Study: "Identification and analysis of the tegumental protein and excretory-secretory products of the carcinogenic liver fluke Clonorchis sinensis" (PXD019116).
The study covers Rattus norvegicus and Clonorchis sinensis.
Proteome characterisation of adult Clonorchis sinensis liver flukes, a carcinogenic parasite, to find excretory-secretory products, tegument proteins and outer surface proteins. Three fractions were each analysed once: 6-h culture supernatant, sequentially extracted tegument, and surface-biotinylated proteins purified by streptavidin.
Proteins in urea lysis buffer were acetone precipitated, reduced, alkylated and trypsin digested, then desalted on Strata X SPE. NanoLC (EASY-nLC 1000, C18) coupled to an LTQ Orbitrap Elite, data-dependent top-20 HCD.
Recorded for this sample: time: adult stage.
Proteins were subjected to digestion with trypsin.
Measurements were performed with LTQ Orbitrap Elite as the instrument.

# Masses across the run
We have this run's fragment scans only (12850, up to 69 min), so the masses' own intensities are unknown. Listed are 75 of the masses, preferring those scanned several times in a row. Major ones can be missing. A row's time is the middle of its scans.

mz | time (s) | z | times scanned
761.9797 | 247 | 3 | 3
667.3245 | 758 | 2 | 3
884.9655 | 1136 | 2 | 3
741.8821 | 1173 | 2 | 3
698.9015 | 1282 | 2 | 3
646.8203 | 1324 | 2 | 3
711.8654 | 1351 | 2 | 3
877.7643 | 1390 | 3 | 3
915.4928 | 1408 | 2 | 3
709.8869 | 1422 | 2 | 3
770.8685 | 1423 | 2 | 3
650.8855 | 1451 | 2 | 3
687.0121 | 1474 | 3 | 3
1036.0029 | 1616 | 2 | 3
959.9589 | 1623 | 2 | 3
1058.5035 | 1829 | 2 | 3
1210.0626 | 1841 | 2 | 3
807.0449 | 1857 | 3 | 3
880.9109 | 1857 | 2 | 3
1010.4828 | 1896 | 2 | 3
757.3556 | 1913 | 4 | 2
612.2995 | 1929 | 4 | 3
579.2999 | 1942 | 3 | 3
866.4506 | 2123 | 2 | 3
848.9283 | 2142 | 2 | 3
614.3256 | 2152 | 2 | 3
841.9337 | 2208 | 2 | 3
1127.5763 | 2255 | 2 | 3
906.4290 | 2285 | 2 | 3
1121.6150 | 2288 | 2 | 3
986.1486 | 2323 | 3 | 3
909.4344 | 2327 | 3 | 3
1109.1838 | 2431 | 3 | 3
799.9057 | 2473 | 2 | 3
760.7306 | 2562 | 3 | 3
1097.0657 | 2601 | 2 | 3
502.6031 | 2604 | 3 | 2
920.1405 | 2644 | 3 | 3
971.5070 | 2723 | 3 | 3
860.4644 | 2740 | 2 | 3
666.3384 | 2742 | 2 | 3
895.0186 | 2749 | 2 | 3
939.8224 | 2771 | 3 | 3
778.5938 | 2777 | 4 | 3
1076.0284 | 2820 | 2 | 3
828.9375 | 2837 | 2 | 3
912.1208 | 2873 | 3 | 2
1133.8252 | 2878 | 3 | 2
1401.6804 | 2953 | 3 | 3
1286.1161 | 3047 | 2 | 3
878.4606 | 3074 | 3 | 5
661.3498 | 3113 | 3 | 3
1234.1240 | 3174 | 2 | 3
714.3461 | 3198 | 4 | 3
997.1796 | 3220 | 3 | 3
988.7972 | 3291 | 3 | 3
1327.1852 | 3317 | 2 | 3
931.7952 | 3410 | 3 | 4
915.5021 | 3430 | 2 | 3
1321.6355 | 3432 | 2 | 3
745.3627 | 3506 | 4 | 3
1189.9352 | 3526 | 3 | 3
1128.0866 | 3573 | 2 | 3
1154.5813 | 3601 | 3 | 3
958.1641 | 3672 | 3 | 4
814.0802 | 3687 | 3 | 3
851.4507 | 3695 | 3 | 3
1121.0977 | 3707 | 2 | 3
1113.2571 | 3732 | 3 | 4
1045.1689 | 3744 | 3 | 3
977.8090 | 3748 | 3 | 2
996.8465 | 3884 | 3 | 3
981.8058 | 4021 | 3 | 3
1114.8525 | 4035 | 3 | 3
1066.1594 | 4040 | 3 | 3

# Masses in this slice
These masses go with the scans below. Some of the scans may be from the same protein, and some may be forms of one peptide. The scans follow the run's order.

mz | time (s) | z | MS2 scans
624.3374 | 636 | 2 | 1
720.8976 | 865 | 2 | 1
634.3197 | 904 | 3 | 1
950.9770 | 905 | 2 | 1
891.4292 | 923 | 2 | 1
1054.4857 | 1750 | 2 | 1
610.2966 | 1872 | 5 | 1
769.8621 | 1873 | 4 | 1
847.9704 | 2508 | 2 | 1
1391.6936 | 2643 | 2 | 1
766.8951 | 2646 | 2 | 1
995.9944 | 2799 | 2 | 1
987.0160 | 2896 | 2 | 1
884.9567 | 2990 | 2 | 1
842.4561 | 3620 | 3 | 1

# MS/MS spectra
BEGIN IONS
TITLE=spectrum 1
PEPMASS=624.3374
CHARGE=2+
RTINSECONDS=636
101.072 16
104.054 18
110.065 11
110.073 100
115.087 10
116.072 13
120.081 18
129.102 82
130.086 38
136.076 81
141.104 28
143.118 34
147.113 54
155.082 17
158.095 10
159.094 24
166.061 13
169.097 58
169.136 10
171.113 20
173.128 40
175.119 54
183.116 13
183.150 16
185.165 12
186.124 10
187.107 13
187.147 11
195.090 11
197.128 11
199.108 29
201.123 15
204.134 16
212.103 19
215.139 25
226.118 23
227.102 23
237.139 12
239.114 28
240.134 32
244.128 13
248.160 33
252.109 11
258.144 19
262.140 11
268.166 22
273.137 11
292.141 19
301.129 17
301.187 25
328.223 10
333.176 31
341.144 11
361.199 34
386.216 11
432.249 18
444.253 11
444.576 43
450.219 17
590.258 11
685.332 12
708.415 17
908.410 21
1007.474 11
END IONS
Interpreted peaks:
147.113 → y1 +K
333.176 → y3 +GE
432.249 → y4 +V
590.258 → b5
129.102 → y1-H2O
130.086 → y1-NH3
258.144 → y2-H2O
685.332 → b6-H2O
328.223 → int TLL
110.073 → imm. H
136.076 → imm. Y
Ranked matches:
1. STYHTLLVGEK (moderate, 70%)
Protein: N(4)-(Beta-N-acetylglucosaminyl)-L-asparaginase (CSKR_203949, A0A8T1MIU9), if the peptide is right

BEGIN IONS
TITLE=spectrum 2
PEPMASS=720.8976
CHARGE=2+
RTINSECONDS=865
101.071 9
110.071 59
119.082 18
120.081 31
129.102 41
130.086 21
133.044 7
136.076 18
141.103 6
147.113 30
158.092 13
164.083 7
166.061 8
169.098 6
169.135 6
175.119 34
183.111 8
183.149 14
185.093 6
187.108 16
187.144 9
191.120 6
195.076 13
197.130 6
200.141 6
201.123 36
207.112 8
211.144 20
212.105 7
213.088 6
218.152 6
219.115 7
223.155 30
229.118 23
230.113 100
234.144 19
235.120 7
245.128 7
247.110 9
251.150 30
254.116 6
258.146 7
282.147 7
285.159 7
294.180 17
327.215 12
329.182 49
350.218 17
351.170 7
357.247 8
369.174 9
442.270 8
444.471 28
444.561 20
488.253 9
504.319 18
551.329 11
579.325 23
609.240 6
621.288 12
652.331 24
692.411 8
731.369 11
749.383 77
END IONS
Interpreted peaks:
147.113 → y1 +K
234.144 → y2 +S
652.331 → y6
749.383 → y7 +P
230.113 → b2 +TQ
329.182 → b3 +V
442.270 → b4 +I
579.325 → b5 +H
692.411 → b6 +I
129.102 → y1-H2O
130.086 → y1-NH3
731.369 → y7-H2O
212.105 → b2-H2O
213.088 → b2-NH3
551.329 → a5
183.149 → int IP-CO
185.093 → int PS
211.144 → int IP
223.155 → int IH-CO
251.150 → int IH
282.147 → int PPS
350.218 → int VIH
369.174 → int PPSS
101.071 → imm. Q
110.071 → imm. H
120.081 → imm. F
Ranked matches:
1. TQVIHIPPSSFSK (very high, 99%)
Protein: N(4)-(Beta-N-acetylglucosaminyl)-L-asparaginase (CSKR_203949, A0A8T1MIU9)

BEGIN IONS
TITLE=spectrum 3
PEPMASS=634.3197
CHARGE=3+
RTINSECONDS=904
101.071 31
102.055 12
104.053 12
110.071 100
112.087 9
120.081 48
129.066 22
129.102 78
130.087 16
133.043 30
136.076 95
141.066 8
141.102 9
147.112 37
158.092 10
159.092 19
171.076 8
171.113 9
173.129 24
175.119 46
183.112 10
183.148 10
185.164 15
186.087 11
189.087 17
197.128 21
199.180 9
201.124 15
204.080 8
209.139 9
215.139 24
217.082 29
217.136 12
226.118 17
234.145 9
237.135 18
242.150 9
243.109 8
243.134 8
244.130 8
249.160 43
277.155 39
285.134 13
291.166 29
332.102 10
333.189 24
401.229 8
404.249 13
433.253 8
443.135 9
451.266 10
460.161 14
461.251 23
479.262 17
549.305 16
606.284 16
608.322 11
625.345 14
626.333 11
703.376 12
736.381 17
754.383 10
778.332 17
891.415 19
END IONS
Interpreted peaks:
147.112 → y1 +K
234.145 → y2 +S
291.166 → y3 +G
404.249 → y4 +I
703.376 → y7 +GNQ
243.134 → b2 +EI
479.262 → b4 +VH
626.333 → b5 +F
754.383 → b6 +Q
129.102 → y1-H2O
130.087 → y1-NH3
461.251 → b4-H2O
608.322 → b5-H2O
736.381 → b6-H2O
102.055 → a1
215.139 → a2
451.266 → a4
332.102 → int C(cam)GN
460.161 → int QC(cam)GN
101.071 → imm. Q
110.071 → imm. H
120.081 → imm. F
133.043 → imm. C(cam)
Ranked matches:
1. EIVHFQVGQC(cam)GNQIGSK (very high, 99%)
Protein: Tubulin beta chain (CSKR_101807, A0A419QC73)

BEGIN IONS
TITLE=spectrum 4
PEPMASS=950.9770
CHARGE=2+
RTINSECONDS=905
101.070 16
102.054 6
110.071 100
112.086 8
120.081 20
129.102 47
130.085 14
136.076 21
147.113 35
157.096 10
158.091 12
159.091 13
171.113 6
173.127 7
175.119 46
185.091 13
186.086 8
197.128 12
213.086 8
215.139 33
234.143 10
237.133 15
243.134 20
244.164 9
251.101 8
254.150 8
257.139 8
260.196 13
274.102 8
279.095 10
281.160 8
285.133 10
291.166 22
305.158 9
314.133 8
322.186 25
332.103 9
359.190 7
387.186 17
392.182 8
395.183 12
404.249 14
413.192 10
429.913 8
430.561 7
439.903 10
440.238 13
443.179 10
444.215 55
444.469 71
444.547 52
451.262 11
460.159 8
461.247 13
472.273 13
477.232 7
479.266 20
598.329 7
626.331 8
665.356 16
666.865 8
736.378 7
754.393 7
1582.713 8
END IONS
Same neutral mass as scan 3, at another charge and at about the same time. The peaks in common include that scan's b2, b4, b5, b6, y1, y2, y3 and y4.
Interpreted peaks:
147.113 → y1 +K
234.143 → y2 +S
291.166 → y3 +G
404.249 → y4 +I
243.134 → b2 +EI
479.266 → b4 +VH
626.331 → b5 +F
754.393 → b6 +Q
129.102 → y1-H2O
130.085 → y1-NH3
461.247 → b4-H2O
736.378 → b6-H2O
102.054 → a1
215.139 → a2
332.103 → int C(cam)GN
413.192 → int HFQ
460.159 → int QC(cam)GN
101.070 → imm. Q
110.071 → imm. H
120.081 → imm. F
Ranked matches:
1. EIVHFQVGQC(cam)GNQIGSK (very high, 99%)
Protein: Tubulin beta chain (CSKR_101807, A0A419QC73)

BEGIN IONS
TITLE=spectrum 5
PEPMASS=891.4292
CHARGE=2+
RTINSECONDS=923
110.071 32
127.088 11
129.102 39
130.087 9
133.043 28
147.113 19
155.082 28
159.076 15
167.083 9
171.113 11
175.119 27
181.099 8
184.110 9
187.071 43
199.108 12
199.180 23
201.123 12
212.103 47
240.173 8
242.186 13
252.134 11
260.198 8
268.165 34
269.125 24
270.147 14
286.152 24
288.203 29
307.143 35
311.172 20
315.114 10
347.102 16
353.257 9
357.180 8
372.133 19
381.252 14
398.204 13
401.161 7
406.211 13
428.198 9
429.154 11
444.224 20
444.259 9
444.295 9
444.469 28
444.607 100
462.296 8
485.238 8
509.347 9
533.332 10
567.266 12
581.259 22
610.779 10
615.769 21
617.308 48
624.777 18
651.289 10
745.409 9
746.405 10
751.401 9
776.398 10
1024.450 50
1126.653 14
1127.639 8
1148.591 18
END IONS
Interpreted peaks:
147.113 → y1 +K
260.198 → y2 +L
462.296 → y4 +TT
533.332 → y5 +A
751.401 → y7 +SM
1148.591 → y11
187.071 → b2 +GE
129.102 → y1-H2O
130.087 → y1-NH3
242.186 → y2-H2O
159.076 → a2
133.043 → imm. C(cam)
Ranked matches:
1. GEVSTC(cam)PTAQSMATTLK (high, 90%)
Protein: Uncharacterized protein (CSKR_200810, A0A8T1MHR9)

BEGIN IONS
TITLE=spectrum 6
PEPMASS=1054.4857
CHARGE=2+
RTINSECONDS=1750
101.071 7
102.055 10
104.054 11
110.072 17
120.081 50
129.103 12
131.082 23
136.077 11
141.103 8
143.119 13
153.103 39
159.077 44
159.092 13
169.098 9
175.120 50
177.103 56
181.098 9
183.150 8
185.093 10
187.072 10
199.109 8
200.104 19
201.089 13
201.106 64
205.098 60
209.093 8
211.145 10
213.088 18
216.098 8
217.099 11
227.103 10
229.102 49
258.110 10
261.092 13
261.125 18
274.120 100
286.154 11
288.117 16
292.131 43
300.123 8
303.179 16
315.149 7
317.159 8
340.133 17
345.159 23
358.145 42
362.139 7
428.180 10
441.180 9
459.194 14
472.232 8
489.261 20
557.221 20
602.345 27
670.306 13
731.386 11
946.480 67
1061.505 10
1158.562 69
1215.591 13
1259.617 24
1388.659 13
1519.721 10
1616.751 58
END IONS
Interpreted peaks:
175.120 → y1 +R
303.179 → y2 +Q
489.261 → y3 +W
602.345 → y4 +L
731.386 → y5 +E
946.480 → y7 +SQ
1061.505 → y8 +D
1158.562 → y9 +P
1259.617 → y10 +T
1388.659 → y11 +E
1616.751 → y13 +PM
205.098 → b2 +GF
292.131 → b3 +S
286.154 → y2-NH3
472.232 → y3-NH3
274.120 → b3-H2O
345.159 → b4-H2O
177.103 → a2
131.082 → int SA-CO
159.077 → int SA
181.098 → int TP-H2O
185.093 → int PD-CO
199.109 → int TP
201.089 → int AE
201.106 → int PM-CO
209.093 → int EP-H2O
213.088 → int PD
216.098 → int SQ
227.103 → int EP
229.102 → int PM
258.110 → int QE
261.092 → int ME
300.123 → int PDS
315.149 → int WQ
340.133 → int EPM-H2O
358.145 → int EPM
362.139 → int MET
428.180 → int PDSQ
459.194 → int PMET
557.221 → int PDSQE
670.306 → int PDSQEL
101.071 → imm. Q
102.055 → imm. E
104.054 → imm. M
120.081 → imm. F
159.092 → imm. W
Ranked matches:
1. GFSAEPMETPDSQELWQR (very high, 99%)
Protein: N(4)-(Beta-N-acetylglucosaminyl)-L-asparaginase (CSKR_203949, A0A8T1MIU9)

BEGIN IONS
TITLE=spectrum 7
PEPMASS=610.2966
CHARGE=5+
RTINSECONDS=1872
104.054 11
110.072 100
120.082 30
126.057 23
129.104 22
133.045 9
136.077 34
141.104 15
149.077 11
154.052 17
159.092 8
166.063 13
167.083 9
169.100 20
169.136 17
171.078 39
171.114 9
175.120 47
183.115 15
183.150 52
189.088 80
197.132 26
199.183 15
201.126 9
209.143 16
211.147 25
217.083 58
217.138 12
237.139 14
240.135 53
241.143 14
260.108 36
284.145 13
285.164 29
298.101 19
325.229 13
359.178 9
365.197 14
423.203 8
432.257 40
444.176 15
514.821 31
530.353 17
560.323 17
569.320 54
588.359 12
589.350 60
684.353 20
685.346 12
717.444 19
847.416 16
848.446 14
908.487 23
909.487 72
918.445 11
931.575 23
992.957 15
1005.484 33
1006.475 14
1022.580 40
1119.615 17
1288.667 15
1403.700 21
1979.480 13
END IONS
Interpreted peaks: -
Ranked matches: not identified

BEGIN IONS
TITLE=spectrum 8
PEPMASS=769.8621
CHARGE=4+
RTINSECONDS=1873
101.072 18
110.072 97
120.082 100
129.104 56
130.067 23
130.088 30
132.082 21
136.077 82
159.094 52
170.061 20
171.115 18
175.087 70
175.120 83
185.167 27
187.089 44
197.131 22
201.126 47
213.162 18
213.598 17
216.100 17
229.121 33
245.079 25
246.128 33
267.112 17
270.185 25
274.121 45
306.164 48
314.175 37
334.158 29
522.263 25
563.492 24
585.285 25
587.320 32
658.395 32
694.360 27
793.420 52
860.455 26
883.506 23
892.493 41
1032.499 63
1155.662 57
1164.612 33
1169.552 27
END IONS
Interpreted peaks:
175.120 → y1 +R
658.395 → y5
860.455 → y7 +SD
1032.499 → y9 +GD
1169.552 → y10 +H
585.285 → y10^2
334.158 → b2 +FW
306.164 → a2
171.115 → int GI
185.167 → int VI-CO
201.126 → int IS
213.162 → int VI
216.100 → int SGA
229.121 → int EV
245.079 → int DE
267.112 → int EH
101.072 → imm. Q
110.072 → imm. H
120.082 → imm. F
136.077 → imm. Y
159.094 → imm. W
Ranked matches:
1. FWEVISDEHGIDTSGAYHGDSDLQLER (low, 60%)
Protein: Tubulin beta chain (CSKR_101807, A0A419QC73), if the peptide is right

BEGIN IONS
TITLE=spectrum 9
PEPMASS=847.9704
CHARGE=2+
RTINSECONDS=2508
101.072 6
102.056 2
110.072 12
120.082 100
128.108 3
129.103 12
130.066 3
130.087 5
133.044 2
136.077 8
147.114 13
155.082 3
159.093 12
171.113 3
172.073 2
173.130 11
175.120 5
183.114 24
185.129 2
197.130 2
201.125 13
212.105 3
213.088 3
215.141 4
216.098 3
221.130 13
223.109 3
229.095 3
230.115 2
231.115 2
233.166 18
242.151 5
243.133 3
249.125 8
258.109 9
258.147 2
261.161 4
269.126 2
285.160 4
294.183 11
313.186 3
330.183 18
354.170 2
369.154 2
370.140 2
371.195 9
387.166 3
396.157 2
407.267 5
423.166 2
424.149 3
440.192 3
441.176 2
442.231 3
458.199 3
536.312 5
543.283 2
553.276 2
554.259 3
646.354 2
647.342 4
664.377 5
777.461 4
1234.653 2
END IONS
Interpreted peaks:
147.114 → y1 +K
294.183 → y2 +F
407.267 → y3 +L
536.312 → y4 +E
664.377 → y5 +Q
777.461 → y6 +I
1234.653 → y11
201.125 → b2 +VT
129.103 → y1-H2O
130.087 → y1-NH3
646.354 → y5-H2O
647.342 → y5-NH3
183.114 → b2-H2O
330.183 → b3-H2O
173.130 → a2
171.113 → int IG
172.073 → int GN
185.129 → int AI
216.098 → int NT
221.130 → int TF-CO
229.095 → int NN
230.115 → int QE-CO
231.115 → int TF-H2O
233.166 → int FI-CO
242.151 → int IQ
249.125 → int TF
258.109 → int QE
261.161 → int FI
285.160 → int IGN
371.195 → int IQE
387.166 → int GNNT
442.231 → int AIQE
101.072 → imm. Q
102.056 → imm. E
120.082 → imm. F
Ranked matches:
1. VTFIGNNTAIQELFK (very high, 99%)
Protein: Tubulin beta chain (CSKR_101807, A0A419QC73)

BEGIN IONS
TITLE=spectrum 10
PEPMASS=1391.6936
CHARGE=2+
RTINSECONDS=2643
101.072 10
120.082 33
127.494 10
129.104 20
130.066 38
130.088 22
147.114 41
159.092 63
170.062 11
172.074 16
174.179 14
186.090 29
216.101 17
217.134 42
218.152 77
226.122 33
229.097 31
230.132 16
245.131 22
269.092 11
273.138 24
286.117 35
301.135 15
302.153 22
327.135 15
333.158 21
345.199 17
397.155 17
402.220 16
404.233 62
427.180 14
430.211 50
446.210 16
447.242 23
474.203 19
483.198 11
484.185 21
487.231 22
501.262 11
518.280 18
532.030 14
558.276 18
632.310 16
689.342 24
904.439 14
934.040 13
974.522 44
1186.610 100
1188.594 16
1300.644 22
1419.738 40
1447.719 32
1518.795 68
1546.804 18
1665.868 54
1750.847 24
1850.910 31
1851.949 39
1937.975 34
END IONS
Interpreted peaks:
147.114 → y1 +K
218.152 → y2 +A
404.233 → y3 +W
518.280 → y4 +N
632.310 → y5 +N
689.342 → y6 +G
904.439 → y9 +SGA
226.122 → b3 +AGP
430.211 → b5 +FG
558.276 → b6 +Q
974.522 → b9 +LFR
1186.610 → b11 +PD
1300.644 → b12 +N
1447.719 → b13 +F
1546.804 → b14 +V
1750.847 → b16 +FG
129.104 → y1-H2O
130.088 → y1-NH3
101.072 → a2
402.220 → a5
1419.738 → a13
1518.795 → a14
172.074 → int GN
186.090 → int GQ
216.101 → int QS
217.134 → int PF-CO
229.097 → int NN
245.131 → int PF
286.117 → int GNN
302.153 → int GPF
327.135 → int PDN
333.158 → int FGQ
474.203 → int PDNF
120.082 → imm. F
159.092 → imm. W
Ranked matches:
1. AGPFGQLFRPDNFVFGQSGAGNNWAK (very high, 99%)
Protein: Tubulin beta chain (CSKR_101807, A0A419QC73)

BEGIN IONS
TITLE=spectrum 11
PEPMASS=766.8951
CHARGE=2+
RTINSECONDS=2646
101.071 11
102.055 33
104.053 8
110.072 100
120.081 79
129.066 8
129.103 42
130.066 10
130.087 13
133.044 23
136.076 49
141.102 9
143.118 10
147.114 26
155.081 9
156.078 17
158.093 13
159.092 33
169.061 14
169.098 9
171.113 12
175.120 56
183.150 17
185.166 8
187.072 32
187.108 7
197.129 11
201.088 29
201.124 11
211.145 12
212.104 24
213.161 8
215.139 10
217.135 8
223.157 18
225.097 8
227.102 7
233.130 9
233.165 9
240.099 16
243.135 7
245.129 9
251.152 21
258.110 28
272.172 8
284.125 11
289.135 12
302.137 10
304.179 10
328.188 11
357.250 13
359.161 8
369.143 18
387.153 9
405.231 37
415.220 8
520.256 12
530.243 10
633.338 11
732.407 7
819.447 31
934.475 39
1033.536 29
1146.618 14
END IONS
Interpreted peaks:
175.120 → y1 +R
405.231 → y3 +VM
520.256 → y4 +D
633.338 → y5 +L
732.407 → y6 +V
819.447 → y7 +S
934.475 → y8 +D
1033.536 → y9 +V
1146.618 → y10 +L
187.072 → b2 +EG
258.110 → b3 +A
387.153 → b4 +E
158.093 → y1-NH3
289.135 → y2-NH3
169.061 → b2-H2O
240.099 → b3-H2O
369.143 → b4-H2O
102.055 → a1
359.161 → a4
284.125 → int VDS-H2O
302.137 → int VDS
328.188 → int LVD
415.220 → int LVDS
104.053 → imm. M
Ranked matches:
1. EGAELVDSVLDVMR (very high, 99%)
Protein: Tubulin beta chain (CSKR_101807, A0A419QC73)

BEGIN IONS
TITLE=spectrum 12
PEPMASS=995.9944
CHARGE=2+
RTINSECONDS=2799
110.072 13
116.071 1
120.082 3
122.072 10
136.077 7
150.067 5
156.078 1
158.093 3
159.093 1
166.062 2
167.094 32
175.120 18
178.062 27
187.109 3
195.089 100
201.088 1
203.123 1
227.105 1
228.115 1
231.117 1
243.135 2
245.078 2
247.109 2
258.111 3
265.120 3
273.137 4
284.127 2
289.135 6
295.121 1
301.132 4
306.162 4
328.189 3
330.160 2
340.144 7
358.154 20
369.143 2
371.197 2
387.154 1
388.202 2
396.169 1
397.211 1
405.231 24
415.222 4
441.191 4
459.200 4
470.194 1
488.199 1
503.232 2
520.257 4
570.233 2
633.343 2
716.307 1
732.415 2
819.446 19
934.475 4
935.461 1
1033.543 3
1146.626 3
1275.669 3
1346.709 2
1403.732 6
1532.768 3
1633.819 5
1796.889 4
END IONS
Against scan 11, this peptide measures about 458.20 Da heavier. Recurring here: that scan's y3, y4, y5, y6, y7, y8, y9 and y10. Moved by the same mass: scan 11's b3 to 716.307 (b7 here).
Interpreted peaks:
175.120 → y1 +R
306.162 → y2 +M
405.231 → y3 +V
520.257 → y4 +D
633.343 → y5 +L
732.415 → y6 +V
819.446 → y7 +S
934.475 → y8 +D
1033.543 → y9 +V
1146.626 → y10 +L
1275.669 → y11 +E
1346.709 → y12 +A
1403.732 → y13 +G
1532.768 → y14 +E
1633.819 → y15 +T
1796.889 → y16 +Y
195.089 → b2 +GH
358.154 → b3 +Y
459.200 → b4 +T
716.307 → b7 +EGA
158.093 → y1-NH3
289.135 → y2-NH3
388.202 → y3-NH3
503.232 → y4-NH3
340.144 → b3-H2O
441.191 → b4-H2O
570.233 → b5-H2O
167.094 → a2
330.160 → a3
187.109 → int SV
201.088 → int AE
203.123 → int VM-CO
231.117 → int VM
243.135 → int EL
247.109 → int YT-H2O
258.111 → int EGA
265.120 → int YT
273.137 → int HY-CO
301.132 → int HY
328.189 → int LVD
371.197 → int GAEL
387.154 → int EGAE
415.222 → int LVDS
110.072 → imm. H
136.077 → imm. Y
Ranked matches:
1. GHYTEGAELVDSVLDVMR (very high, 99%)
Protein: Tubulin beta chain (CSKR_101807, A0A419QC73)

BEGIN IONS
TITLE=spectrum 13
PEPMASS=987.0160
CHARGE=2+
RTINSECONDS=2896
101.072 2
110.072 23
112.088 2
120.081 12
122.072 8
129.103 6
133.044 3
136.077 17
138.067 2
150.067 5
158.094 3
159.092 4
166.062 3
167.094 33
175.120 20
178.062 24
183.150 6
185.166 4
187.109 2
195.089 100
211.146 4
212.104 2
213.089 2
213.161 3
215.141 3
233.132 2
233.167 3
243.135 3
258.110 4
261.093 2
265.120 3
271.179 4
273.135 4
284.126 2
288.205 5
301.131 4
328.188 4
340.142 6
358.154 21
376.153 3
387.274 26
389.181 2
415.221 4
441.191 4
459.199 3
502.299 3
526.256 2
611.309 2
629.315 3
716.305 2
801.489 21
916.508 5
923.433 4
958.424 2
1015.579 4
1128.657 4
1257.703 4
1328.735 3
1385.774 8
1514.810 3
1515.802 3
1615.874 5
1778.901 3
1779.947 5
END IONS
Interpreted peaks:
175.120 → y1 +R
288.205 → y2 +I
387.274 → y3 +V
502.299 → y4 +D
801.489 → y7 +SVL
916.508 → y8 +D
1015.579 → y9 +V
1128.657 → y10 +L
1257.703 → y11 +E
1328.735 → y12 +A
1385.774 → y13 +G
1514.810 → y14 +E
1615.874 → y15 +T
1778.901 → y16 +Y
195.089 → b2 +GH
358.154 → b3 +Y
459.199 → b4 +T
716.305 → b7 +EGA
958.424 → b9 +EL
158.094 → y1-NH3
271.179 → y2-NH3
340.142 → b3-H2O
441.191 → b4-H2O
167.094 → a2
185.166 → int LV-CO
187.109 → int SV
213.161 → int LV
215.141 → int EL-CO
243.135 → int EL
258.110 → int EGA
265.120 → int YT
273.135 → int HY-CO
301.131 → int HY
328.188 → int LVD
415.221 → int LVDS
110.072 → imm. H
112.088 → imm. R-NH3
136.077 → imm. Y
1515.802 → y14+i
Ranked matches:
1. GHYTEGAELVDSVLDVIR (very high, 99%)
Protein: a variant or close relative of Tubulin beta chain (CSKR_101807, A0A419QC73)

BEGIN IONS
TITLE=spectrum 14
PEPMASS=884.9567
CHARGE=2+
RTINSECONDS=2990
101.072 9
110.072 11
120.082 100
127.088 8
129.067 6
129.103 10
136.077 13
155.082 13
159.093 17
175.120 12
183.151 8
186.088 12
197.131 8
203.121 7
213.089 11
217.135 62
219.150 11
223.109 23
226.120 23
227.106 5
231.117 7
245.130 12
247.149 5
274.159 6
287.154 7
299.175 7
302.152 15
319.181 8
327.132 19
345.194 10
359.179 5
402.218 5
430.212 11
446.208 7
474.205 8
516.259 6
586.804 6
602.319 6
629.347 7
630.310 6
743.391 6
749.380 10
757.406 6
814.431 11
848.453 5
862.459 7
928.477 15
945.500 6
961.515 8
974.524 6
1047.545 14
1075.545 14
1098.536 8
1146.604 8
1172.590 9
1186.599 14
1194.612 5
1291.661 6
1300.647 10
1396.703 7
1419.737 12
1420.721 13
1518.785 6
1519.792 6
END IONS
Relative to scan 10, this peptide measures about 1013.47 Da lighter. Shared peaks include scan 10's b3, b5, b9, b11 and b12.
Interpreted peaks:
223.109 → y2 +FG
1098.536 → y9
1396.703 → y12 +GQL
129.067 → b2 +AG
226.120 → b3 +P
430.212 → b5 +FG
974.524 → b9
1186.599 → b11 +PD
1300.647 → b12 +N
1194.612 → y10-NH3
101.072 → a2
402.218 → a5
299.175 → int GQL
302.152 → int GPF
327.132 → int PDN
516.259 → int FRPD
120.082 → imm. F
Ranked matches:
1. AGPFGQLFRPDNFVFG (very high, 99%)
Protein: Tubulin beta chain (CSKR_101807, A0A419QC73)

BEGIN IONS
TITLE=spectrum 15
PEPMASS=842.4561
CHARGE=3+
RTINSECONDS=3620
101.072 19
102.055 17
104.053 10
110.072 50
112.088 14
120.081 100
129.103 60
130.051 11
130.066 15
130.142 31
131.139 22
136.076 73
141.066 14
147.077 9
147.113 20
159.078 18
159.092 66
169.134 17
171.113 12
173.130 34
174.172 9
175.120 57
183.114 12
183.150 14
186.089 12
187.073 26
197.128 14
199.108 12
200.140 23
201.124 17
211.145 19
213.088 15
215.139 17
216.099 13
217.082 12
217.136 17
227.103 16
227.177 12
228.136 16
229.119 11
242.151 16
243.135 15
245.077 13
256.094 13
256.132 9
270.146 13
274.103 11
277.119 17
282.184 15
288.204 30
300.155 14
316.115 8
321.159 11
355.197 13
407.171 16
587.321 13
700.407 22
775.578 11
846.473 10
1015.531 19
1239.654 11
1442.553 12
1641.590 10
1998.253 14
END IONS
Interpreted peaks: -
Ranked matches: no confident match

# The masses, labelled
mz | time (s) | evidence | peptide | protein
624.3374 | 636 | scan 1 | STYHTLLVGEK (uncertain) | N(4)-(Beta-N-acetylglucosaminyl)-L-asparaginase (A0A8T1MIU9), if the peptide is right
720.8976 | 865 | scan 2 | TQVIHIPPSSFSK | N(4)-(Beta-N-acetylglucosaminyl)-L-asparaginase (A0A8T1MIU9)
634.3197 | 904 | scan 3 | EIVHFQVGQC(cam)GNQIGSK | Tubulin beta chain (A0A419QC73)
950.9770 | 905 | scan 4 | EIVHFQVGQC(cam)GNQIGSK | Tubulin beta chain (A0A419QC73)
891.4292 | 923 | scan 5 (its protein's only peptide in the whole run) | GEVSTC(cam)PTAQSMATTLK | Uncharacterized protein (A0A8T1MHR9) (rests on one peptide)
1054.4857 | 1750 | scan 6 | GFSAEPMETPDSQELWQR | N(4)-(Beta-N-acetylglucosaminyl)-L-asparaginase (A0A8T1MIU9)
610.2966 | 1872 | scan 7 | unknown | -
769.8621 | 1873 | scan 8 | FWEVISDEHGIDTSGAYHGDSDLQLER (uncertain) | Tubulin beta chain (A0A419QC73), if the peptide is right
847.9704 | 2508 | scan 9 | VTFIGNNTAIQELFK | Tubulin beta chain (A0A419QC73)
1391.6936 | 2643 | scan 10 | AGPFGQLFRPDNFVFGQSGAGNNWAK | Tubulin beta chain (A0A419QC73)
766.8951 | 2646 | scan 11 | EGAELVDSVLDVMR | Tubulin beta chain (A0A419QC73)
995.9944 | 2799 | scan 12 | GHYTEGAELVDSVLDVMR | Tubulin beta chain (A0A419QC73)
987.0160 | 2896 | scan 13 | GHYTEGAELVDSVLDVIR | a variant or close relative of Tubulin beta chain (A0A419QC73)
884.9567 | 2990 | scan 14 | AGPFGQLFRPDNFVFG | Tubulin beta chain (A0A419QC73)
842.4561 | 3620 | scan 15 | unknown | -

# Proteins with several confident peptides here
- Scans 2 and 6: 2 peptides of N(4)-(Beta-N-acetylglucosaminyl)-L-asparaginase (CSKR_203949, A0A8T1MIU9). These scans cover residues 130-147 and 328-340 of its 340 residues. Scan 1 may belong here too.
- Scans 3, 4, 9, 10, 11, 12, 13 and 14: 7 peptides of Tubulin beta chain (CSKR_101807, A0A419QC73) or of its close relatives. Scan 8 may belong here too.